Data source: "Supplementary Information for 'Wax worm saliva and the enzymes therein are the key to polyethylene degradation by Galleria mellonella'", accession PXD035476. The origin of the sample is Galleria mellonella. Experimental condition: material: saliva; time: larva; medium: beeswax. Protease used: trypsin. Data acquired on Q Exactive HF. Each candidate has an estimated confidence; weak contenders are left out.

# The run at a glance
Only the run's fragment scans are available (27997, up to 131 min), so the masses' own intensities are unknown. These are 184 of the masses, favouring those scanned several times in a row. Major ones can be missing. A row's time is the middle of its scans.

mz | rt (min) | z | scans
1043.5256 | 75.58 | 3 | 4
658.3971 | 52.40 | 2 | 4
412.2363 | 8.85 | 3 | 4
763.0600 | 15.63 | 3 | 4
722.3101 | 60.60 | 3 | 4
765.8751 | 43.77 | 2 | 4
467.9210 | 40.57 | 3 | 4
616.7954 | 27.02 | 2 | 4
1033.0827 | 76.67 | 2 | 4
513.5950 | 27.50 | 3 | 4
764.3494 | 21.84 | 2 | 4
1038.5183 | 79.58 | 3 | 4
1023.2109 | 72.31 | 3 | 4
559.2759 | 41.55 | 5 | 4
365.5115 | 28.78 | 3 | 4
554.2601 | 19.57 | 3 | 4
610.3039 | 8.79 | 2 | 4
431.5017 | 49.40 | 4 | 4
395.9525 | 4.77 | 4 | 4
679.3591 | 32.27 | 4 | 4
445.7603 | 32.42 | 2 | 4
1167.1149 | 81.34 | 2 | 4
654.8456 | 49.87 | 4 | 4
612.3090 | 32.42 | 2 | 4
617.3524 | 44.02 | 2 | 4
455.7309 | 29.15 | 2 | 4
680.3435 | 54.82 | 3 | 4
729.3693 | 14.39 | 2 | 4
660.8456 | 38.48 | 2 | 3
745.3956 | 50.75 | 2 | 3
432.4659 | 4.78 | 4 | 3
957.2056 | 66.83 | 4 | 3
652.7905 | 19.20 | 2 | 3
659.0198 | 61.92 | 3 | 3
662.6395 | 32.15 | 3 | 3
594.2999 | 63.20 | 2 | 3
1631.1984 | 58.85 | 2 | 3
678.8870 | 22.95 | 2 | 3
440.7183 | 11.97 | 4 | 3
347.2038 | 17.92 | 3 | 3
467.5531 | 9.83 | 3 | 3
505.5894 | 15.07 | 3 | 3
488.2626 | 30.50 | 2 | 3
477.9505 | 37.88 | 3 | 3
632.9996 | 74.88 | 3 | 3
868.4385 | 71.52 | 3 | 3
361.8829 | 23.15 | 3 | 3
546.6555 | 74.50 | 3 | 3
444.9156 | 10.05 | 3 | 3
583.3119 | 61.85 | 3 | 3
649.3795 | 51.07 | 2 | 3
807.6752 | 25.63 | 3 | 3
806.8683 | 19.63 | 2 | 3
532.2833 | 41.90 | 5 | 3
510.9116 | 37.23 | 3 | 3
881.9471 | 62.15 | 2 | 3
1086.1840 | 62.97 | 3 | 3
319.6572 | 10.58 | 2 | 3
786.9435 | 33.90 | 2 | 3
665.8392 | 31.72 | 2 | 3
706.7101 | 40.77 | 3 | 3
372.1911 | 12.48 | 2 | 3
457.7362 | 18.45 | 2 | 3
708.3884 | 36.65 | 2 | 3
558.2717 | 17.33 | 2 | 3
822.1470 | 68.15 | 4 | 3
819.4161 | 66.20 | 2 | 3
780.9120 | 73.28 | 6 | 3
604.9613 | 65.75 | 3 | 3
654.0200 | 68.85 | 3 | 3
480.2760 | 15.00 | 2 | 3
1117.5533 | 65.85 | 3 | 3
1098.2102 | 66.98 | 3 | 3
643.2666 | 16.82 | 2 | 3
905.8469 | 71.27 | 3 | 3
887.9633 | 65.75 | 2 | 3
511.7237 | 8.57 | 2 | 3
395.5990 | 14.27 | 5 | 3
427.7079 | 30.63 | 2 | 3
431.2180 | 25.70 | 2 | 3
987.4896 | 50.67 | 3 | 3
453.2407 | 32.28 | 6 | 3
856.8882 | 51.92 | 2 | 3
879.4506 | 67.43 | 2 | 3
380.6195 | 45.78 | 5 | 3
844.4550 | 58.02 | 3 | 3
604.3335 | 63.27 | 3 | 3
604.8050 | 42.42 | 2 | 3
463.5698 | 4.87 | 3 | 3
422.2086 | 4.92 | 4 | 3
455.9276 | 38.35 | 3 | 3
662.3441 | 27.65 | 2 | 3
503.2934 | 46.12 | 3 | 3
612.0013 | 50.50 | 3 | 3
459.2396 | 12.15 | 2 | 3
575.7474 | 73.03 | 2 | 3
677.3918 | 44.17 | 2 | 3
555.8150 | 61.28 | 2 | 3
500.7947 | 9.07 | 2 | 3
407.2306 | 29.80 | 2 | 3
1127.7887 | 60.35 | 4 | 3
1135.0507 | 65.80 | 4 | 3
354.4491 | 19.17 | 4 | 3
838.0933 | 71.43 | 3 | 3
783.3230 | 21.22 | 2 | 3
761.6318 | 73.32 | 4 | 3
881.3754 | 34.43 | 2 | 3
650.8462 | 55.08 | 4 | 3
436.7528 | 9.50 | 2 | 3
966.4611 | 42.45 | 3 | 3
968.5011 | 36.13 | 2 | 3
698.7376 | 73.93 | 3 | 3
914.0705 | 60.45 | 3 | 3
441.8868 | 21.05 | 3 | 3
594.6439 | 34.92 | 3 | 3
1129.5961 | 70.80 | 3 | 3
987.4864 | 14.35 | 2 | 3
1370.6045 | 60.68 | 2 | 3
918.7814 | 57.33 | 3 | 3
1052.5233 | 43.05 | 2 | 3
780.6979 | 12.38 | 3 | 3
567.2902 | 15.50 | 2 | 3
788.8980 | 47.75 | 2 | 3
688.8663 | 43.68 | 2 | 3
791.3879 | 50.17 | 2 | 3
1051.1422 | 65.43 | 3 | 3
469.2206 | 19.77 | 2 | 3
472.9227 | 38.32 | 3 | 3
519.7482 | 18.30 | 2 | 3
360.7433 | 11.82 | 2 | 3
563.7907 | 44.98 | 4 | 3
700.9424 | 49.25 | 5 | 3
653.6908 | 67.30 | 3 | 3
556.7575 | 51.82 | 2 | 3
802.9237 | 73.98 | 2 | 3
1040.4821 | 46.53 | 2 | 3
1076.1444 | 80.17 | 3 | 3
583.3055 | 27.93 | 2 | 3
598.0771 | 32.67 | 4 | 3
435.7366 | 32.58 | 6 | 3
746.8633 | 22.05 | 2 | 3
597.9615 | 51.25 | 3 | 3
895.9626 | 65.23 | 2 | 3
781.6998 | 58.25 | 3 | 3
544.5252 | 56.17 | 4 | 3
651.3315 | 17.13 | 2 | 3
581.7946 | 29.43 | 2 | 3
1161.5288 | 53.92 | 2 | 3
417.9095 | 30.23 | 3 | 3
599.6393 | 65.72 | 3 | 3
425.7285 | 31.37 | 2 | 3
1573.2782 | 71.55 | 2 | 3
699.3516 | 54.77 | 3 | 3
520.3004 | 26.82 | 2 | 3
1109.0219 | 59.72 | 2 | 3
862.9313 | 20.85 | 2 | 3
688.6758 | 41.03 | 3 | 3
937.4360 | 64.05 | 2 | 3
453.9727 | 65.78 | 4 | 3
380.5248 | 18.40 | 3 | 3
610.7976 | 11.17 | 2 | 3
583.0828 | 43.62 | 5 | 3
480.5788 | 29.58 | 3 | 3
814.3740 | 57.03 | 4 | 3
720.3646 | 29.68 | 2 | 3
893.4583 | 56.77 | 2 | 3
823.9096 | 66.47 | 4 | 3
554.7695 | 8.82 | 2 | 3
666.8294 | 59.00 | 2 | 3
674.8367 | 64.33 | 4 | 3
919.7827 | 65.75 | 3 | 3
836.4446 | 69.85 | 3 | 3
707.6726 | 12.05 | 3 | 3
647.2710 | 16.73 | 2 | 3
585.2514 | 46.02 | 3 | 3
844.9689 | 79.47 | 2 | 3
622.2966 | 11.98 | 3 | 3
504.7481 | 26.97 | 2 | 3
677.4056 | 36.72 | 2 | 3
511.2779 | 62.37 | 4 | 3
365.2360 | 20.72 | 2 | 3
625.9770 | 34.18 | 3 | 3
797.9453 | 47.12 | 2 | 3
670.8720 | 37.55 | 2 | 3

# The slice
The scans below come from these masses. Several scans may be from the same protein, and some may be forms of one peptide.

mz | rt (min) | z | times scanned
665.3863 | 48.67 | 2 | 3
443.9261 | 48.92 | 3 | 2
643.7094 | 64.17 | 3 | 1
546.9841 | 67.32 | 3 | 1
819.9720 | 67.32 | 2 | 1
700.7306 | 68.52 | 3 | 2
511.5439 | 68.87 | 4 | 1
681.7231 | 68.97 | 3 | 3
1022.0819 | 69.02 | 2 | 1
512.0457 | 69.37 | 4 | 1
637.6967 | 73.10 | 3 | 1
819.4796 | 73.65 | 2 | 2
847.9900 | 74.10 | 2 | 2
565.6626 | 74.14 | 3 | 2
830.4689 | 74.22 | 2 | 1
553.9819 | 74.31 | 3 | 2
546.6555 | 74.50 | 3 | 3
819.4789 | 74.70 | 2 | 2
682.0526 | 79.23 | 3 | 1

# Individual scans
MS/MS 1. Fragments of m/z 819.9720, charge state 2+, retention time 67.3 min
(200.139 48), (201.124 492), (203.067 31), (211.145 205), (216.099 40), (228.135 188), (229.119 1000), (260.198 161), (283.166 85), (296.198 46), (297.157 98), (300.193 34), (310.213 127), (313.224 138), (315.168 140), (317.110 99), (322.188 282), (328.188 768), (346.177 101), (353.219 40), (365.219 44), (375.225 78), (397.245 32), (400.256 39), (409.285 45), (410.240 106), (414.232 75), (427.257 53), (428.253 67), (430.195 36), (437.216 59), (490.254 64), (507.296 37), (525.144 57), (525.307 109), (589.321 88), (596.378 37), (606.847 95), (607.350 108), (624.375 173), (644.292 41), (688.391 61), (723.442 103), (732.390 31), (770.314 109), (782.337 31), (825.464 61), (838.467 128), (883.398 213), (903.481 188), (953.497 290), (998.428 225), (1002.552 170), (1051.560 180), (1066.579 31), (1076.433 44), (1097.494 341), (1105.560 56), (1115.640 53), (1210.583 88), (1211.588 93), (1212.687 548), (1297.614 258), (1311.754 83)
Putative peptide: DLVVPLVSQVVDN(+0.98)LK, secure, 99%
Source protein: Apolipophorin isoform X1 (LOC113521068, A0A6J1X726)
Annotated peaks: 260.198 -> y2; 375.225 -> y3; 490.254 -> y4; 589.321 -> y5; 688.391 -> y6; 903.481 -> y8; 1002.552 -> y9; 1115.640 -> y10; 1212.687 -> y11; 606.847 -> y11(2+); 1311.754 -> y12; 229.119 -> b2; 328.188 -> b3; 427.257 -> b4; 201.124 -> a2; 300.193 -> a3; 200.139 -> int(QV-CO); 211.145 -> int(PL); 216.099 -> int(SQ); 228.135 -> int(QV); 296.198 -> int(VVP); 297.157 -> int(VSQ-H2O); 310.213 -> int(VPL); 315.168 -> int(VSQ); 397.245 -> int(PLVS); 409.285 -> int(LVVP); 428.253 -> int(LVSQ); 525.307 -> int(PLVSQ); 624.375 -> int(PLVSQV); 607.350 -> y11(2+) M+1

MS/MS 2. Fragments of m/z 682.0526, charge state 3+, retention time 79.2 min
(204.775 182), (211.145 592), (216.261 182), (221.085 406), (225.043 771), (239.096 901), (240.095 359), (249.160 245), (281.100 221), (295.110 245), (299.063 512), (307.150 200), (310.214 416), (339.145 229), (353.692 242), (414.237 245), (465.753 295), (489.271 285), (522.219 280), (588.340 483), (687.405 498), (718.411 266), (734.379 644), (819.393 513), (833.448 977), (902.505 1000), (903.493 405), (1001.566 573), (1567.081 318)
Putative peptide: N(+0.98)YKDLVVPLVSQVVDNLK, probable, 95%
Source protein: Apolipophorin isoform X1 (LOC113521068, A0A6J1X726)
Annotated peaks: 489.271 -> y4; 588.340 -> y5; 687.405 -> y6; 902.505 -> y8; 1001.566 -> y9; 522.219 -> b4; 734.379 -> b6; 833.448 -> b7; 465.753 -> b8(2+); 211.145 -> int(PL); 310.214 -> int(VPL); 414.237 -> int(VSQV)

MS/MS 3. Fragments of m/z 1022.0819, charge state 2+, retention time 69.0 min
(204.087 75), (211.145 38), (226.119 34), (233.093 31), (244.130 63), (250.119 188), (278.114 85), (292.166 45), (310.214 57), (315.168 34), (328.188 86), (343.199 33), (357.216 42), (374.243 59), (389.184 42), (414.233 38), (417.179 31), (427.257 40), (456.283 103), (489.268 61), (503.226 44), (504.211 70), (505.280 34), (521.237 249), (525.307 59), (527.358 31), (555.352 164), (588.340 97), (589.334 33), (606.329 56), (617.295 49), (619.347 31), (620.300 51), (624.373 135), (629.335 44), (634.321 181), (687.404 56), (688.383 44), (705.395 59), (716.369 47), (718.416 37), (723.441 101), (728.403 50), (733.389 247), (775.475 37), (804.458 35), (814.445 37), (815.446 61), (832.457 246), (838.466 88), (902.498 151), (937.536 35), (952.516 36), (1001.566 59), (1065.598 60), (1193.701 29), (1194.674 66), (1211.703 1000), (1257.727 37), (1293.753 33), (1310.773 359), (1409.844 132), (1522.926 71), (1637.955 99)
Compared with scan 2, the neutral mass is about 0.99 Da lighter. Shared peaks include scan 2's y4, y5, y6, y8 and y9. Moved by the same mass: scan 2's b4 to 521.237, b6 to 733.389, b7 to 832.457.
Putative peptide: NYKDLVVPLVSQVVDNLK, secure, 99%
Source protein: Apolipophorin isoform X1 (LOC113521068, A0A6J1X726)
Annotated peaks: 374.243 -> y3; 489.268 -> y4; 588.340 -> y5; 687.404 -> y6; 902.498 -> y8; 1001.566 -> y9; 1211.703 -> y11; 1310.773 -> y12; 1409.844 -> y13; 1522.926 -> y14; 1637.955 -> y15; 278.114 -> b2; 521.237 -> b4; 634.321 -> b5; 733.389 -> b6; 832.457 -> b7; 357.216 -> y3-NH3; 1193.701 -> y11-H2O; 1194.674 -> y11-NH3; 1293.753 -> y12-NH3; 389.184 -> b3-NH3; 503.226 -> b4-H2O; 504.211 -> b4-NH3; 617.295 -> b5-NH3; 716.369 -> b6-NH3; 814.445 -> b7-H2O; 250.119 -> a2; 606.329 -> a5; 705.395 -> a6; 804.458 -> a7; 211.145 -> int(PL); 244.130 -> int(KD); 292.166 -> int(YK); 310.214 -> int(VPL); 315.168 -> int(VSQ); 328.188 -> int(DLV); 414.233 -> int(VSQV); 427.257 -> int(DLVV); 456.283 -> int(KDLV); 525.307 -> int(PLVSQ); 624.373 -> int(PLVSQV)

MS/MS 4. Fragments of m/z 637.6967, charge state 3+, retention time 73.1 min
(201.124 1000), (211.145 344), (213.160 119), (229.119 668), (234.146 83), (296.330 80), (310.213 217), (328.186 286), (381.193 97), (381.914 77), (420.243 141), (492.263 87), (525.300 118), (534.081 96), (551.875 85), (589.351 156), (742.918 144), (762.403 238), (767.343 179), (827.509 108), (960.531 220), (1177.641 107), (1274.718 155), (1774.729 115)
Compared with scan 1, the neutral mass is about 272.14 Da heavier. Recurring here: that scan's b2 and b3. Shifted by that mass, divided by the ion's charge: that scan's y4 to 762.403 (y6 here), y6 to 960.531 (y8 here), y9 to 1274.718 (y11 here), y11(2+) to 742.918 (y13(2+) here).
Putative peptide: DLVVPLVSQVVDNLK(+58.01)SK, favoured, 75%
Source protein: Apolipophorin isoform X1 (LOC113521068, A0A6J1X726), if the peptide is right
Annotated peaks: 234.146 -> y2; 420.243 -> y3; 762.403 -> y6; 960.531 -> y8; 1274.718 -> y11; 742.918 -> y13(2+); 229.119 -> b2; 328.186 -> b3; 201.124 -> a2; 211.145 -> int(PL); 213.160 -> int(LV); 310.213 -> int(VPL); 525.300 -> int(PLVSQ)

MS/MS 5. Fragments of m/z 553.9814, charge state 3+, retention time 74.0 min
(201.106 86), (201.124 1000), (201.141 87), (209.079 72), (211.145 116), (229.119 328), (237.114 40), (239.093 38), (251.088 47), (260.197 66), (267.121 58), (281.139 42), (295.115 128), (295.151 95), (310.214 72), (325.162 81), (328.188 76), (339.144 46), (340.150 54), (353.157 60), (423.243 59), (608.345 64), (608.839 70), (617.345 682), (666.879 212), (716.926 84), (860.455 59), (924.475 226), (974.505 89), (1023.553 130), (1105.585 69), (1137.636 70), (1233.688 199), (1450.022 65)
Putative peptide: DLVVPLVSQVVDNLK with a sodium ion in place of a proton (+21.982 Da); the site is not settled, uncertain, 40%
Source protein: Apolipophorin isoform X1 (LOC113521068, A0A6J1X726), if the peptide is right
Annotated peaks: 260.197 -> y2; 924.475 -> y8; 1023.553 -> y9; 1233.688 -> y11; 617.345 -> y11(2+); 666.879 -> y12(2+); 229.119 -> b2; 328.188 -> b3; 608.345 -> y11-H2O(2+); 608.839 -> y11-NH3(2+); 201.124 -> a2; 211.145 -> int(PL); 310.214 -> int(VPL)

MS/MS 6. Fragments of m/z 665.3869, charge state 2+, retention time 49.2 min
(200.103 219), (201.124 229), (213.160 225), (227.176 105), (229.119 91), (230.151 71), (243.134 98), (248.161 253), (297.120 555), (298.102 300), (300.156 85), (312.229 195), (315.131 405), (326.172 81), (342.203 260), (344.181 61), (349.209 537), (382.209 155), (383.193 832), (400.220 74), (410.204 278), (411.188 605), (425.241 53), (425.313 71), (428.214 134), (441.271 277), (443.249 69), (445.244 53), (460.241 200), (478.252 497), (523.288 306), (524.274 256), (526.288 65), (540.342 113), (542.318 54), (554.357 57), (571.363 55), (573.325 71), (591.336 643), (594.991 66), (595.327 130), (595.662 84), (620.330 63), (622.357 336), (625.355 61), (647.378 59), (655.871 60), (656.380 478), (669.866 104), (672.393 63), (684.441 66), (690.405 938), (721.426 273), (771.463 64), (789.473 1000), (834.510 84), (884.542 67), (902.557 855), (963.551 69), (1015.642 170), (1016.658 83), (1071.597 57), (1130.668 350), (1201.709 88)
Putative peptide: QADILVVIETTK, secure, 99%
Source protein: Apolipophorin isoform X1 (LOC113521068, A0A6J1X726)
Annotated peaks: 248.161 -> y2; 349.209 -> y3; 478.252 -> y4; 591.336 -> y5; 690.405 -> y6; 789.473 -> y7; 902.557 -> y8; 1015.642 -> y9; 1130.668 -> y10; 1201.709 -> y11; 200.103 -> b2; 315.131 -> b3; 428.214 -> b4; 230.151 -> y2-H2O; 460.241 -> y4-H2O; 573.325 -> y5-H2O; 672.393 -> y6-H2O; 771.463 -> y7-H2O; 884.542 -> y8-H2O; 297.120 -> b3-H2O; 298.102 -> b3-NH3; 410.204 -> b4-H2O; 411.188 -> b4-NH3; 523.288 -> b5-H2O; 524.274 -> b5-NH3; 622.357 -> b6-H2O; 721.426 -> b7-H2O; 834.510 -> b8-H2O; 963.551 -> b9-H2O; 400.220 -> a4; 656.380 -> precursor-H2O(2+); 201.124 -> int(DI-CO); 213.160 -> int(LV); 227.176 -> int(IL); 229.119 -> int(DI); 243.134 -> int(IE); 300.156 -> int(ADI); 312.229 -> int(LVV); 326.172 -> int(IET-H2O); 342.203 -> int(DIL); 344.181 -> int(IET); 425.313 -> int(ILVV); 441.271 -> int(DILV); 443.249 -> int(VIET)

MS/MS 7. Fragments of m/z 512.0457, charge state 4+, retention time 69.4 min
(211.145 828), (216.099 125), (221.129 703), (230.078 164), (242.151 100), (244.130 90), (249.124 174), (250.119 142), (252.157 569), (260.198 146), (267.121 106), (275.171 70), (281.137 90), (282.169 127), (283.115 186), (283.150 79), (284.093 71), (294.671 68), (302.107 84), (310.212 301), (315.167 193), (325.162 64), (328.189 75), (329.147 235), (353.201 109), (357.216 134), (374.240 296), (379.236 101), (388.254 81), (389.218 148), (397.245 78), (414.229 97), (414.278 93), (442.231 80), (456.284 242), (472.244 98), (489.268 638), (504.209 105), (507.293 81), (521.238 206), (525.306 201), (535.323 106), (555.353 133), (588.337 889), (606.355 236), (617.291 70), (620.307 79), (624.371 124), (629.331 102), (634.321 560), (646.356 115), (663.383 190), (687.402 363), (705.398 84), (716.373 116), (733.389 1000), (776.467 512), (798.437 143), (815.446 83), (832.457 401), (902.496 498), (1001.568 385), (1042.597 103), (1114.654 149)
Putative peptide: NYKDLVVPLVSQVVDNLK as its M+2 isotope, secure, 99%
Source protein: Apolipophorin isoform X1 (LOC113521068, A0A6J1X726)
Annotated peaks: 260.198 -> y2; 374.240 -> y3; 489.268 -> y4; 588.337 -> y5; 294.671 -> y5(2+); 687.402 -> y6; 902.496 -> y8; 1001.568 -> y9; 1114.654 -> y10; 606.355 -> y11(2+); 521.238 -> b4; 634.321 -> b5; 733.389 -> b6; 832.457 -> b7; 1042.597 -> b9; 357.216 -> y3-NH3; 472.244 -> y4-NH3; 798.437 -> y7-NH3; 504.209 -> b4-NH3; 617.291 -> b5-NH3; 250.119 -> a2; 705.398 -> a6; 507.293 -> precursor-NH3(4+); 211.145 -> int(PL); 216.099 -> int(SQ); 230.078 -> int(DN); 244.130 -> int(KD); 310.212 -> int(VPL); 315.167 -> int(VSQ); 328.189 -> int(DLV); 329.147 -> int(VDN); 397.245 -> int(PLVS); 442.231 -> int(QVVD); 456.284 -> int(KDLV); 525.306 -> int(PLVSQ); 624.371 -> int(PLVSQV)

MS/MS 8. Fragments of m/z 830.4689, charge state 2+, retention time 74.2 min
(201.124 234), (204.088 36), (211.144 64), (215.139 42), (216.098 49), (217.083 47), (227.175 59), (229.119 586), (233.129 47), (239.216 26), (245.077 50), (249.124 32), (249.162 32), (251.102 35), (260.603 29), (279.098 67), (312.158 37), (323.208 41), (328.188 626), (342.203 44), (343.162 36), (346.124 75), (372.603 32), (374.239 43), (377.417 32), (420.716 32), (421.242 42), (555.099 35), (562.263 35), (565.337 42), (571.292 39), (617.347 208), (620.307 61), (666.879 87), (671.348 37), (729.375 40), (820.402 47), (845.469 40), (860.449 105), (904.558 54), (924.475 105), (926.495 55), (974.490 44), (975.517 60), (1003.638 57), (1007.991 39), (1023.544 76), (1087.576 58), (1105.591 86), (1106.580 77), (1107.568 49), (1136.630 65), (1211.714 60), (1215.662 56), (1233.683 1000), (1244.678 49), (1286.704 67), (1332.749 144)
Compared with scan 1, the neutral mass is about 20.99 Da heavier. Recurring here: that scan's b2 and b3. Shifted by that mass, divided by the ion's charge: scan 1's y8 to 924.475, y9 to 1023.544, y10 to 1136.630, y11 to 1233.683, y11(2+) to 617.347.
Putative peptide: DLVVPLVSQVVDNLK with a sodium ion in place of a proton (+21.982 Da) (unlocalised), probable, 90%
Source protein: Apolipophorin isoform X1 (LOC113521068, A0A6J1X726)
Annotated peaks: 374.239 -> y3; 924.475 -> y8; 1023.544 -> y9; 1136.630 -> y10; 1233.683 -> y11; 617.347 -> y11(2+); 1332.749 -> y12; 666.879 -> y12(2+); 229.119 -> b2; 328.188 -> b3; 1286.704 -> b12; 1215.662 -> y11-H2O; 201.124 -> a2; 211.144 -> int(PL); 216.098 -> int(SQ)

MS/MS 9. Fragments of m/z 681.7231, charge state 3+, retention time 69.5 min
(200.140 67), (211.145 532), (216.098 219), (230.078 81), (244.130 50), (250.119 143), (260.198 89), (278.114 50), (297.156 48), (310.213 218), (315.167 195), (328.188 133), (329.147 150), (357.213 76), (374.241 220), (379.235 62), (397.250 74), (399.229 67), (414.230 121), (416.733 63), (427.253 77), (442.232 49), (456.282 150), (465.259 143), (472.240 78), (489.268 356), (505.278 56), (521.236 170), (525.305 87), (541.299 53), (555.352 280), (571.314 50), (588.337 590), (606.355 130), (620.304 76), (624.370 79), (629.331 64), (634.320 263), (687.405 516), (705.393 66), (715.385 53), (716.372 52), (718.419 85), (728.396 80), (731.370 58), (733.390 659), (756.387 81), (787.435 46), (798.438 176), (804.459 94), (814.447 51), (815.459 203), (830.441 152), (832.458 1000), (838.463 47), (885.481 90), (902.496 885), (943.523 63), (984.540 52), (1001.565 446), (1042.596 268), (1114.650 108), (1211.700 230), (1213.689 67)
The same neutral mass as scan 3, at another charge and at about the same time. Shared peaks include scan 3's b7, y3, y4, y5, y6, y8, y9 and y11.
Putative peptide: NYKDLVVPLVSQVVDNLK, secure, 99%
Source protein: Apolipophorin isoform X1 (LOC113521068, A0A6J1X726)
Annotated peaks: 260.198 -> y2; 374.241 -> y3; 489.268 -> y4; 588.337 -> y5; 687.405 -> y6; 815.459 -> y7; 902.496 -> y8; 1001.565 -> y9; 1114.650 -> y10; 1211.700 -> y11; 606.355 -> y11(2+); 278.114 -> b2; 521.236 -> b4; 634.320 -> b5; 733.390 -> b6; 832.458 -> b7; 416.733 -> b7(2+); 465.259 -> b8(2+); 1042.596 -> b9; 357.213 -> y3-NH3; 472.240 -> y4-NH3; 571.314 -> y5-NH3; 798.438 -> y7-NH3; 399.229 -> y7-H2O(2+); 984.540 -> y9-NH3; 715.385 -> b6-H2O; 814.447 -> b7-H2O; 250.119 -> a2; 705.393 -> a6; 804.459 -> a7; 211.145 -> int(PL); 216.098 -> int(SQ); 230.078 -> int(DN); 244.130 -> int(KD); 297.156 -> int(VSQ-H2O); 310.213 -> int(VPL); 315.167 -> int(VSQ); 328.188 -> int(DLV); 329.147 -> int(VDN); 427.253 -> int(DLVV); 442.232 -> int(QVVD); 456.282 -> int(KDLV); 525.305 -> int(PLVSQ); 624.370 -> int(PLVSQV)

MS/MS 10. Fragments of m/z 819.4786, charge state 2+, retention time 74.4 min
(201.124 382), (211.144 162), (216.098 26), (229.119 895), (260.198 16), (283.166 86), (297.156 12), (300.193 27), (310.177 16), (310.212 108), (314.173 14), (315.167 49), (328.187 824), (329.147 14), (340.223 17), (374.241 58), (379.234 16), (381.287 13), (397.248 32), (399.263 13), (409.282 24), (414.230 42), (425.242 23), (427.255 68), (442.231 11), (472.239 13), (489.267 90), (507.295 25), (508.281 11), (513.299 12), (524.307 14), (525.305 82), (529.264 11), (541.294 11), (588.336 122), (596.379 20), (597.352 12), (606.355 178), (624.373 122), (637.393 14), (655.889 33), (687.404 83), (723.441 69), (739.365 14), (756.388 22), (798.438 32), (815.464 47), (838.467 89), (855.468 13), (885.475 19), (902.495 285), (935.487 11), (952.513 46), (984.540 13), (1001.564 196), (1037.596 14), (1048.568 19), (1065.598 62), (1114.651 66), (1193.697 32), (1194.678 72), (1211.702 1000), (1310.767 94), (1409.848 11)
Compared with scan 1, the neutral mass is about 0.99 Da lighter. The peaks in common include scan 1's b2, b3, b4 and y2. Shifted by that mass: that scan's y3 to 374.241, y4 to 489.267, y5 to 588.336, y6 to 687.404, y8 to 902.495.
Putative peptide: DLVVPLVSQVVDNLK, secure, 99%
Source protein: Apolipophorin isoform X1 (LOC113521068, A0A6J1X726)
Annotated peaks: 260.198 -> y2; 374.241 -> y3; 489.267 -> y4; 588.336 -> y5; 687.404 -> y6; 815.464 -> y7; 902.495 -> y8; 1001.564 -> y9; 1114.651 -> y10; 1211.702 -> y11; 606.355 -> y11(2+); 1310.767 -> y12; 655.889 -> y12(2+); 1409.848 -> y13; 229.119 -> b2; 328.187 -> b3; 427.255 -> b4; 524.307 -> b5; 637.393 -> b6; 472.239 -> y4-NH3; 798.438 -> y7-NH3; 885.475 -> y8-NH3; 984.540 -> y9-NH3; 1193.697 -> y11-H2O; 1194.678 -> y11-NH3; 597.352 -> y11-H2O(2+); 310.177 -> b3-H2O; 201.124 -> a2; 300.193 -> a3; 399.263 -> a4; 211.144 -> int(PL); 216.098 -> int(SQ); 297.156 -> int(VSQ-H2O); 310.212 -> int(VPL); 314.173 -> int(VVD); 315.167 -> int(VSQ); 329.147 -> int(VDN); 397.248 -> int(PLVS); 409.282 -> int(LVVP); 442.231 -> int(QVVD); 525.305 -> int(PLVSQ); 624.373 -> int(PLVSQV)

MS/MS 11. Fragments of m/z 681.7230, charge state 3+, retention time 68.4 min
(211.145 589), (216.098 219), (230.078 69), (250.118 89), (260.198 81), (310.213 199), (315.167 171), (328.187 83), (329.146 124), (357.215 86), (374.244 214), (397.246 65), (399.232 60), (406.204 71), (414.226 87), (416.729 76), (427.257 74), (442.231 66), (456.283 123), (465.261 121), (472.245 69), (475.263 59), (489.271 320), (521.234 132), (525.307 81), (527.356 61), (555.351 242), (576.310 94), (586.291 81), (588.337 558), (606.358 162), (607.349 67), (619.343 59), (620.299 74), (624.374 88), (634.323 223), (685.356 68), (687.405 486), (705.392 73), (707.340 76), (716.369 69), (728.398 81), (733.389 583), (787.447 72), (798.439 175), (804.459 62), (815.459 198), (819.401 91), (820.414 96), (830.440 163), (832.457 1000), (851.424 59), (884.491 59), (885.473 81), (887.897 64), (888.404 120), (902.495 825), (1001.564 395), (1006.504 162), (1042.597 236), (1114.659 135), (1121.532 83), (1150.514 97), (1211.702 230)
The same precursor as scan 9. Recurring here: scan 9's y5, y6, y7, y8, y9, y10, y11 and y11(2+).
Putative peptide: NYKDLVVPLVSQVVDNLK, secure, 99%
Source protein: Apolipophorin isoform X1 (LOC113521068, A0A6J1X726)
Annotated peaks: 260.198 -> y2; 374.244 -> y3; 489.271 -> y4; 588.337 -> y5; 687.405 -> y6; 815.459 -> y7; 902.495 -> y8; 1001.564 -> y9; 1114.659 -> y10; 1211.702 -> y11; 606.358 -> y11(2+); 406.204 -> b3; 521.234 -> b4; 634.323 -> b5; 733.389 -> b6; 832.457 -> b7; 416.729 -> b7(2+); 465.261 -> b8(2+); 1042.597 -> b9; 357.215 -> y3-NH3; 472.245 -> y4-NH3; 798.439 -> y7-NH3; 399.232 -> y7-H2O(2+); 884.491 -> y8-H2O; 885.473 -> y8-NH3; 716.369 -> b6-NH3; 250.118 -> a2; 705.392 -> a6; 804.459 -> a7; 211.145 -> int(PL); 216.098 -> int(SQ); 230.078 -> int(DN); 310.213 -> int(VPL); 315.167 -> int(VSQ); 328.187 -> int(DLV); 329.146 -> int(VDN); 397.246 -> int(PLVS); 427.257 -> int(DLVV); 442.231 -> int(QVVD); 456.283 -> int(KDLV); 525.307 -> int(PLVSQ); 624.374 -> int(PLVSQV)

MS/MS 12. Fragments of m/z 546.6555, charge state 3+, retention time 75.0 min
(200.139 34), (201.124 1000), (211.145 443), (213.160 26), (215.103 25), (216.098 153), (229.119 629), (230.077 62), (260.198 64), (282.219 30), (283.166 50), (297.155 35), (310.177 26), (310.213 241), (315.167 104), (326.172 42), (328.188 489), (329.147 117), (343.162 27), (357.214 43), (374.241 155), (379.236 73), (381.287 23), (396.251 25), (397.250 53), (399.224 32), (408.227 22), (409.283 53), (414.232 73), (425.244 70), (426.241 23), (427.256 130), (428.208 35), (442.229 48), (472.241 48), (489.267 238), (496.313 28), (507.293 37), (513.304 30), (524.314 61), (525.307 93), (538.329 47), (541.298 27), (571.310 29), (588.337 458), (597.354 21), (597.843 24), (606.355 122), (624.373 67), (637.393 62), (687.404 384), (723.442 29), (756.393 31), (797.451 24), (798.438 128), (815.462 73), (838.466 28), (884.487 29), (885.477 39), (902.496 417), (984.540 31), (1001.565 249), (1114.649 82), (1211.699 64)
Same neutral mass as scan 10, in a different charge state. Shared peaks include that scan's y5, y6, y7, y8, y9, y10, y11 and y11(2+).
Putative peptide: DLVVPLVSQVVDNLK, secure, 99%
Source protein: Apolipophorin isoform X1 (LOC113521068, A0A6J1X726)
Annotated peaks: 260.198 -> y2; 374.241 -> y3; 489.267 -> y4; 588.337 -> y5; 687.404 -> y6; 815.462 -> y7; 902.496 -> y8; 1001.565 -> y9; 1114.649 -> y10; 1211.699 -> y11; 606.355 -> y11(2+); 229.119 -> b2; 328.188 -> b3; 427.256 -> b4; 524.314 -> b5; 637.393 -> b6; 357.214 -> y3-NH3; 472.241 -> y4-NH3; 571.310 -> y5-NH3; 797.451 -> y7-H2O; 798.438 -> y7-NH3; 884.487 -> y8-H2O; 885.477 -> y8-NH3; 984.540 -> y9-NH3; 597.354 -> y11-H2O(2+); 597.843 -> y11-NH3(2+); 310.177 -> b3-H2O; 201.124 -> a2; 496.313 -> a5; 211.145 -> int(PL); 213.160 -> int(LV); 215.103 -> int(VD); 216.098 -> int(SQ); 230.077 -> int(DN); 297.155 -> int(VSQ-H2O); 310.213 -> int(VPL); 315.167 -> int(VSQ); 329.147 -> int(VDN); 343.162 -> int(DNL); 409.283 -> int(LVVP); 414.232 -> int(VSQV); 442.229 -> int(QVVD); 525.307 -> int(PLVSQ); 624.373 -> int(PLVSQV)

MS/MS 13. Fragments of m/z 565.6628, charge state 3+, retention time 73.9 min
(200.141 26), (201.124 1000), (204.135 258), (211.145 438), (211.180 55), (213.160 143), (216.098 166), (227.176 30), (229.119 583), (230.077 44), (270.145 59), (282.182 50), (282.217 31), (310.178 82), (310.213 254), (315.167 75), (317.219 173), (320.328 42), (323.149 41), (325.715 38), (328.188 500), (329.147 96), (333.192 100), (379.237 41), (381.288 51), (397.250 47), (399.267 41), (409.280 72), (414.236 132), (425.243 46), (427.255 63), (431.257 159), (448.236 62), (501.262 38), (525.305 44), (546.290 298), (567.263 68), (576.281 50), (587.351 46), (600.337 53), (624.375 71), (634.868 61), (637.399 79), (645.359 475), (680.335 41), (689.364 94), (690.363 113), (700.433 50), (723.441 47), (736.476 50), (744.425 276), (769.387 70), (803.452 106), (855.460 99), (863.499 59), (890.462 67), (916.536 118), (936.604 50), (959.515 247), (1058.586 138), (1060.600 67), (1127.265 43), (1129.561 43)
Putative peptide: no reliable match

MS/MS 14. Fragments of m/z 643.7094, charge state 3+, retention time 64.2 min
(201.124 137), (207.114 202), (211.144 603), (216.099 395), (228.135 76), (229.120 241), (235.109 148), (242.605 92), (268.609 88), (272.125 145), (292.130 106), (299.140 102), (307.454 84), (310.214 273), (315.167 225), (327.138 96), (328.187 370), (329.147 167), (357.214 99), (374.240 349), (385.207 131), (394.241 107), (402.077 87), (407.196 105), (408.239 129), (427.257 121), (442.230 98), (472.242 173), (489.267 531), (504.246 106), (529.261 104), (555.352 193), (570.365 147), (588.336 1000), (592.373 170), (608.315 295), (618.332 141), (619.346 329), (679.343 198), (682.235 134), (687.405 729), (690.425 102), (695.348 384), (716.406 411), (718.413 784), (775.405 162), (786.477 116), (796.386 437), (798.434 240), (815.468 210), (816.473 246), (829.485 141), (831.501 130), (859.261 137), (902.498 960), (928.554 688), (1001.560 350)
Compared with scan 11, this peptide measures about 114.04 Da lighter. Shared peaks include scan 11's y3, y4, y5, y6, y8 and y9. Moved by the same mass, divided by the ion's charge: that scan's b4 to 407.196 (b3 here), b6 to 619.346 (b5 here), b7 to 718.413 (b6 here), b8(2+) to 408.239 (b7(2+) here), b9 to 928.554 (b8 here).
Putative peptide: YKDLVVPLVSQVVDNLK, secure, 99%
Source protein: Apolipophorin isoform X1 (LOC113521068, A0A6J1X726)
Annotated peaks: 374.240 -> y3; 489.267 -> y4; 588.336 -> y5; 687.405 -> y6; 902.498 -> y8; 1001.560 -> y9; 407.196 -> b3; 619.346 -> b5; 718.413 -> b6; 815.468 -> b7; 408.239 -> b7(2+); 928.554 -> b8; 357.214 -> y3-NH3; 472.242 -> y4-NH3; 798.434 -> b7-NH3; 201.124 -> int(DL-CO); 211.144 -> int(PL); 216.099 -> int(SQ); 228.135 -> int(QV); 229.120 -> int(DL); 310.214 -> int(VPL); 315.167 -> int(VSQ); 328.187 -> int(DLV); 329.147 -> int(VDN); 427.257 -> int(DLVV); 442.230 -> int(QVVD)

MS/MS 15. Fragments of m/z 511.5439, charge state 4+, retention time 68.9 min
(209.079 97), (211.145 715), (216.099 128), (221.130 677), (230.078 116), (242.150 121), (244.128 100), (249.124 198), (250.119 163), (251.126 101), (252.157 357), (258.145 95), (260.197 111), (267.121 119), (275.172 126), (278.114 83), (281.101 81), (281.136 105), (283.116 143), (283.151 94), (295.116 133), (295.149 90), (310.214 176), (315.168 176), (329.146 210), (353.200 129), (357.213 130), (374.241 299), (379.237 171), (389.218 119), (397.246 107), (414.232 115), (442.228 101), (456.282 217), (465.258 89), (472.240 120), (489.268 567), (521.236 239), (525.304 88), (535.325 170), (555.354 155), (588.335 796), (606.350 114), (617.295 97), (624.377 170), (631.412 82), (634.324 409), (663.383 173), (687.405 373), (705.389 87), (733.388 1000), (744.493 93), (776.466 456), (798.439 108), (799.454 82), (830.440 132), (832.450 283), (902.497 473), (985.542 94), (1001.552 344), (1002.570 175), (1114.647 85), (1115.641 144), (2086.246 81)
The same neutral mass as scan 11, in a different charge state and at about the same time. Shared peaks include scan 11's y2, y3, y4, y5, y6, y8, y10 and y11(2+).
Putative peptide: NYKDLVVPLVSQVVDNLK, secure, 99%
Source protein: Apolipophorin isoform X1 (LOC113521068, A0A6J1X726)
Annotated peaks: 260.197 -> y2; 374.241 -> y3; 489.268 -> y4; 588.335 -> y5; 687.405 -> y6; 902.497 -> y8; 1114.647 -> y10; 606.350 -> y11(2+); 278.114 -> b2; 521.236 -> b4; 634.324 -> b5; 733.388 -> b6; 832.450 -> b7; 465.258 -> b8(2+); 357.213 -> y3-NH3; 472.240 -> y4-NH3; 798.439 -> y7-NH3; 617.295 -> b5-NH3; 250.119 -> a2; 705.389 -> a6; 211.145 -> int(PL); 216.099 -> int(SQ); 230.078 -> int(DN); 244.128 -> int(KD); 310.214 -> int(VPL); 315.168 -> int(VSQ); 329.146 -> int(VDN); 397.246 -> int(PLVS); 414.232 -> int(VSQV); 442.228 -> int(QVVD); 456.282 -> int(KDLV); 525.304 -> int(PLVSQ); 624.377 -> int(PLVSQV)

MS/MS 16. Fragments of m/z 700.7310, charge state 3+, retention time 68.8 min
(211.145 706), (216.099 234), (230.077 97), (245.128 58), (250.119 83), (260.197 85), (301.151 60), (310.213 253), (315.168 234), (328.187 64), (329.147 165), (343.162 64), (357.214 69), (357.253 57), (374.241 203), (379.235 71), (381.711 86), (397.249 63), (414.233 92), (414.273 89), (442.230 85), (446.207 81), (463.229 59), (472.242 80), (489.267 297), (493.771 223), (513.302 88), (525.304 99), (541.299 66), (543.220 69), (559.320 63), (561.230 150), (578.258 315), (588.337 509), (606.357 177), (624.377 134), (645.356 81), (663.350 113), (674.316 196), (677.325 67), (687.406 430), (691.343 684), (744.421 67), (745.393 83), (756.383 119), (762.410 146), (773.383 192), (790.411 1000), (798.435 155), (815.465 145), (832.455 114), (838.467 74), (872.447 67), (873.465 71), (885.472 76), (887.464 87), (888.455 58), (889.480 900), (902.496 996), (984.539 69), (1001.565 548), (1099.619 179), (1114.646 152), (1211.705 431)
Putative peptide: (+57.02)-NYKDLVVPLVSQVVDNLK, uncertain, 40%; else NYK(+57.02)DLVVPLVSQVVDNLK, outside chance, 30%
The doubt is over which residue is modified.
Source protein: Apolipophorin isoform X1 (LOC113521068, A0A6J1X726), if the peptide is right
Annotated peaks for the leading candidate: 260.197 -> y2; 374.241 -> y3; 489.267 -> y4; 588.337 -> y5; 687.406 -> y6; 815.465 -> y7; 902.496 -> y8; 1001.565 -> y9; 1114.646 -> y10; 1211.705 -> y11; 606.357 -> y11(2+); 463.229 -> b3; 578.258 -> b4; 691.343 -> b5; 790.411 -> b6; 889.480 -> b7; 493.771 -> b8(2+); 1099.619 -> b9; 357.214 -> y3-NH3; 472.242 -> y4-NH3; 798.435 -> y7-NH3; 885.472 -> y8-NH3; 984.539 -> y9-NH3; 446.207 -> b3-NH3; 561.230 -> b4-NH3; 674.316 -> b5-NH3; 773.383 -> b6-NH3; 872.447 -> b7-NH3; 663.350 -> a5; 211.145 -> int(PL); 216.099 -> int(SQ); 230.077 -> int(DN); 310.213 -> int(VPL); 315.168 -> int(VSQ); 328.187 -> int(DLV); 329.147 -> int(VDN); 343.162 -> int(DNL); 414.233 -> int(VSQV); 442.230 -> int(QVVD); 525.304 -> int(PLVSQ); 624.377 -> int(PLVSQV)

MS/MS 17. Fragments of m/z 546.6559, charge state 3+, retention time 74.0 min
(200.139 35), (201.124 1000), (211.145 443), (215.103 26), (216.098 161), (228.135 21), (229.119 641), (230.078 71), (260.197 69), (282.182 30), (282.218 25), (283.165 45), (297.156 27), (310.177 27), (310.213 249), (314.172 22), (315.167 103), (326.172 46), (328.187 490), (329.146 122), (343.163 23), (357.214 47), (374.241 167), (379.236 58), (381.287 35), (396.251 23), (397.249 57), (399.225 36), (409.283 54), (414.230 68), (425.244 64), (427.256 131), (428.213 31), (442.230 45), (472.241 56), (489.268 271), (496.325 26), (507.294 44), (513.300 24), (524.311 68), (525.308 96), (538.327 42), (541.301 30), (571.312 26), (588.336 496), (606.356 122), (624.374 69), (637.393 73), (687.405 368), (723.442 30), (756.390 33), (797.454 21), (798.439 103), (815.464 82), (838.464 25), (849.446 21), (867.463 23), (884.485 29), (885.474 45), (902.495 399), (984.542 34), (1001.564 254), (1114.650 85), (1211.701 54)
The same precursor as scan 12. The peaks in common include that scan's y5, y6, y7, y8, y9, y10, y11 and y11(2+).
Putative peptide: DLVVPLVSQVVDNLK, secure, 99%
Source protein: Apolipophorin isoform X1 (LOC113521068, A0A6J1X726)
Annotated peaks: 260.197 -> y2; 374.241 -> y3; 489.268 -> y4; 588.336 -> y5; 687.405 -> y6; 815.464 -> y7; 902.495 -> y8; 1001.564 -> y9; 1114.650 -> y10; 1211.701 -> y11; 606.356 -> y11(2+); 229.119 -> b2; 328.187 -> b3; 427.256 -> b4; 524.311 -> b5; 637.393 -> b6; 357.214 -> y3-NH3; 472.241 -> y4-NH3; 571.312 -> y5-NH3; 797.454 -> y7-H2O; 798.439 -> y7-NH3; 884.485 -> y8-H2O; 885.474 -> y8-NH3; 984.542 -> y9-NH3; 310.177 -> b3-H2O; 201.124 -> a2; 200.139 -> int(QV-CO); 211.145 -> int(PL); 215.103 -> int(VD); 216.098 -> int(SQ); 228.135 -> int(QV); 230.078 -> int(DN); 297.156 -> int(VSQ-H2O); 310.213 -> int(VPL); 314.172 -> int(VVD); 315.167 -> int(VSQ); 329.146 -> int(VDN); 343.163 -> int(DNL); 409.283 -> int(LVVP); 428.213 -> int(VVDN); 442.230 -> int(QVVD); 525.308 -> int(PLVSQ); 624.374 -> int(PLVSQV)

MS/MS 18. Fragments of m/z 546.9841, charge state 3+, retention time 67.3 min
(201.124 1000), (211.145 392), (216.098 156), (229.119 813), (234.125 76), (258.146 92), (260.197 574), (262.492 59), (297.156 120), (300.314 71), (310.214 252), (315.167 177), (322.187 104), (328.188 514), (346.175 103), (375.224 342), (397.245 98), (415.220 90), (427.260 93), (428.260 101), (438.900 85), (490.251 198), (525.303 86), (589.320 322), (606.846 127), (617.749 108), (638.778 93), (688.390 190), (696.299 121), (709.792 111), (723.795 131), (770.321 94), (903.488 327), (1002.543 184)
The same neutral mass as scan 1, in a different charge state and at about the same time. The peaks in common include scan 1's y2, y3, y4, y5, y6, y8, y9 and y11(2+).
Putative peptide: DLVVPLVSQVVDN(+0.98)LK, secure, 99%
Source protein: Apolipophorin isoform X1 (LOC113521068, A0A6J1X726)
Annotated peaks: 260.197 -> y2; 375.224 -> y3; 490.251 -> y4; 589.320 -> y5; 688.390 -> y6; 903.488 -> y8; 1002.543 -> y9; 606.846 -> y11(2+); 229.119 -> b2; 328.188 -> b3; 427.260 -> b4; 201.124 -> a2; 211.145 -> int(PL); 216.098 -> int(SQ); 297.156 -> int(VSQ-H2O); 310.214 -> int(VPL); 315.167 -> int(VSQ); 397.245 -> int(PLVS); 525.303 -> int(PLVSQ)

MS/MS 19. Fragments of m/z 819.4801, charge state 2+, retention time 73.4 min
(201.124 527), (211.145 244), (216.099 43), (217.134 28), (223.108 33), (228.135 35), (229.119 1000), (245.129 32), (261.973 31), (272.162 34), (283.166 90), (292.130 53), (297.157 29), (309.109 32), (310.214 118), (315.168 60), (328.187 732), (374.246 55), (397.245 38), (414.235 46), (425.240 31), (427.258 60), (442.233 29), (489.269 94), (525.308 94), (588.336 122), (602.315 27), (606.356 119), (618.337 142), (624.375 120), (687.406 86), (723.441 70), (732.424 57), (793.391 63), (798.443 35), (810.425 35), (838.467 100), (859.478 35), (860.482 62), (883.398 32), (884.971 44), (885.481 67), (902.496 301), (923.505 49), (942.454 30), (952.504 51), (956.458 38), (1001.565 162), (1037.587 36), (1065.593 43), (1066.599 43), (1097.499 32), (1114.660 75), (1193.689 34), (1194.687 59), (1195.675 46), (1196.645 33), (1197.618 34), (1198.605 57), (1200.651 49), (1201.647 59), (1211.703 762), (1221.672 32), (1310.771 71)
The same neutral mass as scan 17, in a different charge state. Recurring here: scan 17's y4, y5, y6, y8, y9, y10, y11 and y11(2+).
Putative peptide: DLVVPLVSQVVDNLK, secure, 99%
Source protein: Apolipophorin isoform X1 (LOC113521068, A0A6J1X726)
Annotated peaks: 489.269 -> y4; 588.336 -> y5; 687.406 -> y6; 902.496 -> y8; 1001.565 -> y9; 1114.660 -> y10; 1211.703 -> y11; 606.356 -> y11(2+); 1310.771 -> y12; 229.119 -> b2; 328.187 -> b3; 427.258 -> b4; 798.443 -> y7-NH3; 1193.689 -> y11-H2O; 1194.687 -> y11-NH3; 201.124 -> a2; 211.145 -> int(PL); 216.099 -> int(SQ); 228.135 -> int(QV); 297.157 -> int(VSQ-H2O); 310.214 -> int(VPL); 315.168 -> int(VSQ); 397.245 -> int(PLVS); 414.235 -> int(VSQV); 442.233 -> int(QVVD); 525.308 -> int(PLVSQ); 624.375 -> int(PLVSQV)

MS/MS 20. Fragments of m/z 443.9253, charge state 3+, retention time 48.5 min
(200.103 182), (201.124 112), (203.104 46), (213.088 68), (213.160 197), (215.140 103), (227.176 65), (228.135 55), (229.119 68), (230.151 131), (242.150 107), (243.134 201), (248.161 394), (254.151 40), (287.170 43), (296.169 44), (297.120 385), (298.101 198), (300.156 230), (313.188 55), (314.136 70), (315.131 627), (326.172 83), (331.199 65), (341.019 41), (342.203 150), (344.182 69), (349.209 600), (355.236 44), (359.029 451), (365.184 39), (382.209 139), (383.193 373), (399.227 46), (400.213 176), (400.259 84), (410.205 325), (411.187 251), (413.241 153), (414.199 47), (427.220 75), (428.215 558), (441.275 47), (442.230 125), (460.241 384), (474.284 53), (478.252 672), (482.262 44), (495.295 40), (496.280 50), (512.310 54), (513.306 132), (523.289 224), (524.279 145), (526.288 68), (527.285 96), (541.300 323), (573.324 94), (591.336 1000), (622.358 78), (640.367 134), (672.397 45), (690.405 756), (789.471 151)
The same neutral mass as scan 6, in a different charge state. Shared peaks include that scan's b3, b4, y2, y3, y4, y5, y6 and y7.
Putative peptide: QADILVVIETTK, secure, 99%
Source protein: Apolipophorin isoform X1 (LOC113521068, A0A6J1X726)
Annotated peaks: 248.161 -> y2; 349.209 -> y3; 478.252 -> y4; 591.336 -> y5; 296.169 -> y5(2+); 690.405 -> y6; 789.471 -> y7; 200.103 -> b2; 315.131 -> b3; 428.215 -> b4; 541.300 -> b5; 640.367 -> b6; 230.151 -> y2-H2O; 331.199 -> y3-H2O; 460.241 -> y4-H2O; 573.324 -> y5-H2O; 672.397 -> y6-H2O; 297.120 -> b3-H2O; 298.101 -> b3-NH3; 410.205 -> b4-H2O; 411.187 -> b4-NH3; 523.289 -> b5-H2O; 622.358 -> b6-H2O; 513.306 -> a5; 201.124 -> int(DI-CO); 203.104 -> int(TT); 213.160 -> int(LV); 215.140 -> int(IE-CO); 227.176 -> int(IL); 229.119 -> int(DI); 243.134 -> int(IE); 300.156 -> int(ADI); 326.172 -> int(IET-H2O); 342.203 -> int(DIL); 344.182 -> int(IET); 413.241 -> int(ADIL); 441.275 -> int(DILV)

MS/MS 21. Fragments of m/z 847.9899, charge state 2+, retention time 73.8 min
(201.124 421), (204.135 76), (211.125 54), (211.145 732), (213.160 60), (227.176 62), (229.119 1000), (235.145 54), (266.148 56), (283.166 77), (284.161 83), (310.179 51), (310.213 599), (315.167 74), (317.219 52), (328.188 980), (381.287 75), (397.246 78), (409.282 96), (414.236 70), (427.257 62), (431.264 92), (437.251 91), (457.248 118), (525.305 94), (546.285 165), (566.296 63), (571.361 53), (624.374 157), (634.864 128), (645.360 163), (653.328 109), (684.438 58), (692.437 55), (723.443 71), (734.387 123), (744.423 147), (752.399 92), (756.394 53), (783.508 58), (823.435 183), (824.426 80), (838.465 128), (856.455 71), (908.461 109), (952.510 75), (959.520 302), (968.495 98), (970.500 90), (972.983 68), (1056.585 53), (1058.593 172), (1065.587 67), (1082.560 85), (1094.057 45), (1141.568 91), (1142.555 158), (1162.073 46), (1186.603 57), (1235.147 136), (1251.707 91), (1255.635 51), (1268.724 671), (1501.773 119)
Putative peptide: no peptide assigned

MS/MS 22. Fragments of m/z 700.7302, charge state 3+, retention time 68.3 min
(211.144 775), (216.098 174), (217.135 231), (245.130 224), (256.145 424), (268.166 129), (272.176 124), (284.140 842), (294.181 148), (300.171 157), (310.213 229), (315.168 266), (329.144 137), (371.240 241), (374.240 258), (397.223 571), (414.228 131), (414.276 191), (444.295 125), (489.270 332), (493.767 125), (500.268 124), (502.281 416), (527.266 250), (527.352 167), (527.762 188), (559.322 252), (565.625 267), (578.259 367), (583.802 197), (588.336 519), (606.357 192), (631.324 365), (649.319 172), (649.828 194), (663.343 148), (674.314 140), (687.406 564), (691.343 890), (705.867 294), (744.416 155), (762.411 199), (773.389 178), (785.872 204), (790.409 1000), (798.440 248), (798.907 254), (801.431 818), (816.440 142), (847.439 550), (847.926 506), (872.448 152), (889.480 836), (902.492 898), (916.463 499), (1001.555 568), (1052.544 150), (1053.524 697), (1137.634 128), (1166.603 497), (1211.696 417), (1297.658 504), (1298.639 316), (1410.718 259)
Putative peptide: NYK(+57.02)DLVVPLVSQVVDNLK, uncertain, 40%; else (+57.02)-NYKDLVVPLVSQVVDNLK, outside chance, 20%; else NYKD(+57.02)LVVPLVSQVVDNLK, outside chance, 15%
The doubt is over which residue is modified.
Source protein: Apolipophorin isoform X1 (LOC113521068, A0A6J1X726), if the peptide is right
Annotated peaks for the leading candidate: 374.240 -> y3; 489.270 -> y4; 588.336 -> y5; 687.406 -> y6; 902.492 -> y8; 1001.555 -> y9; 1211.696 -> y11; 606.357 -> y11(2+); 578.259 -> b4; 691.343 -> b5; 790.409 -> b6; 889.480 -> b7; 493.767 -> b8(2+); 798.440 -> y7-NH3; 674.314 -> b5-NH3; 773.389 -> b6-NH3; 872.448 -> b7-NH3; 663.343 -> a5; 762.411 -> a6; 310.213 -> int(VPL); 315.168 -> int(VSQ); 329.144 -> int(VDN)

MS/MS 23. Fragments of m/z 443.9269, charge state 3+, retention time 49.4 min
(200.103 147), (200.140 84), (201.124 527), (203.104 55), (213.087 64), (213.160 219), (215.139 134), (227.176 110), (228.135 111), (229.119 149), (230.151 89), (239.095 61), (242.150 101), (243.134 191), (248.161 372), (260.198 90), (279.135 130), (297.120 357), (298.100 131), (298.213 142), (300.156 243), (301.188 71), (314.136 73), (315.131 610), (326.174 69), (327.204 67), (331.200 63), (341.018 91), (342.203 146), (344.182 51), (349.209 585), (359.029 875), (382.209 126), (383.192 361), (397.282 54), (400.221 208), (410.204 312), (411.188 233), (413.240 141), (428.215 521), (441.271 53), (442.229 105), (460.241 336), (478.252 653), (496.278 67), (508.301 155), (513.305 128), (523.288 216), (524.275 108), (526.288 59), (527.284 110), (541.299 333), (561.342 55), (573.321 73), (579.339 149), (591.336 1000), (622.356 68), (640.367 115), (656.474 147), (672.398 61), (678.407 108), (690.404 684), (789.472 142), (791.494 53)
Same neutral mass as scan 6, at another charge and at about the same time. Shared peaks include scan 6's b3, b4, y2, y3, y4, y5, y6 and y7.
Putative peptide: QADILVVIETTK, secure, 99%
Source protein: Apolipophorin isoform X1 (LOC113521068, A0A6J1X726)
Annotated peaks: 248.161 -> y2; 349.209 -> y3; 478.252 -> y4; 591.336 -> y5; 690.404 -> y6; 789.472 -> y7; 200.103 -> b2; 315.131 -> b3; 428.215 -> b4; 541.299 -> b5; 640.367 -> b6; 230.151 -> y2-H2O; 331.200 -> y3-H2O; 460.241 -> y4-H2O; 573.321 -> y5-H2O; 672.398 -> y6-H2O; 297.120 -> b3-H2O; 410.204 -> b4-H2O; 411.188 -> b4-NH3; 523.288 -> b5-H2O; 524.275 -> b5-NH3; 622.356 -> b6-H2O; 400.221 -> a4; 513.305 -> a5; 201.124 -> int(DI-CO); 203.104 -> int(TT); 213.160 -> int(LV); 215.139 -> int(IE-CO); 227.176 -> int(IL); 229.119 -> int(DI); 243.134 -> int(IE); 300.156 -> int(ADI); 326.174 -> int(IET-H2O); 342.203 -> int(DIL); 344.182 -> int(IET); 413.240 -> int(ADIL); 441.271 -> int(DILV)

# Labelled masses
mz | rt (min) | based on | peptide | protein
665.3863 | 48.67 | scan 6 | QADILVVIETTK | Apolipophorin isoform X1 (A0A6J1X726)
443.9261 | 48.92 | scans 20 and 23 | QADILVVIETTK | Apolipophorin isoform X1 (A0A6J1X726)
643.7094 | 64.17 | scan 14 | YKDLVVPLVSQVVDNLK | Apolipophorin isoform X1 (A0A6J1X726)
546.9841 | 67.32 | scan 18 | DLVVPLVSQVVDN(+0.98)LK | Apolipophorin isoform X1 (A0A6J1X726)
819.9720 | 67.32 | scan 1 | DLVVPLVSQVVDN(+0.98)LK | Apolipophorin isoform X1 (A0A6J1X726)
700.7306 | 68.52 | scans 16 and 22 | (+57.02)-NYKDLVVPLVSQVVDNLK (only a guess) | Apolipophorin isoform X1 (A0A6J1X726), if the peptide is right
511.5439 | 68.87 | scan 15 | NYKDLVVPLVSQVVDNLK | Apolipophorin isoform X1 (A0A6J1X726)
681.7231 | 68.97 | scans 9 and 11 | NYKDLVVPLVSQVVDNLK | Apolipophorin isoform X1 (A0A6J1X726)
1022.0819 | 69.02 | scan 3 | NYKDLVVPLVSQVVDNLK | Apolipophorin isoform X1 (A0A6J1X726)
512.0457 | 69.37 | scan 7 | NYKDLVVPLVSQVVDNLK as its M+2 isotope | Apolipophorin isoform X1 (A0A6J1X726)
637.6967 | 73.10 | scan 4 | DLVVPLVSQVVDNLK(+58.01)SK (uncertain) | Apolipophorin isoform X1 (A0A6J1X726), if the peptide is right
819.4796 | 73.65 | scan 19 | DLVVPLVSQVVDNLK | Apolipophorin isoform X1 (A0A6J1X726)
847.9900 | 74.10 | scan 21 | unknown | -
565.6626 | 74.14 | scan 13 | unknown | -
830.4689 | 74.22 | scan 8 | DLVVPLVSQVVDNLK with a sodium ion in place of a proton (+21.982 Da) (unlocalised) | Apolipophorin isoform X1 (A0A6J1X726)
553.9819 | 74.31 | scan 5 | DLVVPLVSQVVDNLK and a sodium ion in place of a proton (+21.982 Da), position not fixed by the fragments (only a guess) | Apolipophorin isoform X1 (A0A6J1X726), if the peptide is right
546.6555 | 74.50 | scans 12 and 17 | DLVVPLVSQVVDNLK | Apolipophorin isoform X1 (A0A6J1X726)
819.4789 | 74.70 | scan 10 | DLVVPLVSQVVDNLK | Apolipophorin isoform X1 (A0A6J1X726)
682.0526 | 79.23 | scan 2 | N(+0.98)YKDLVVPLVSQVVDNLK | Apolipophorin isoform X1 (A0A6J1X726)

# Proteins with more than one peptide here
- Scans 1, 2, 3, 6, 7, 8, 9, 10, 11, 12, 14, 15, 17, 18, 19, 20 and 23: 4 peptides of Apolipophorin isoform X1 (LOC113521068, A0A6J1X726). These scans cover residues 3013-3024 and 3029-3046 of its 3305 residues. Scans 4, 5, 16 and 22 may belong here too.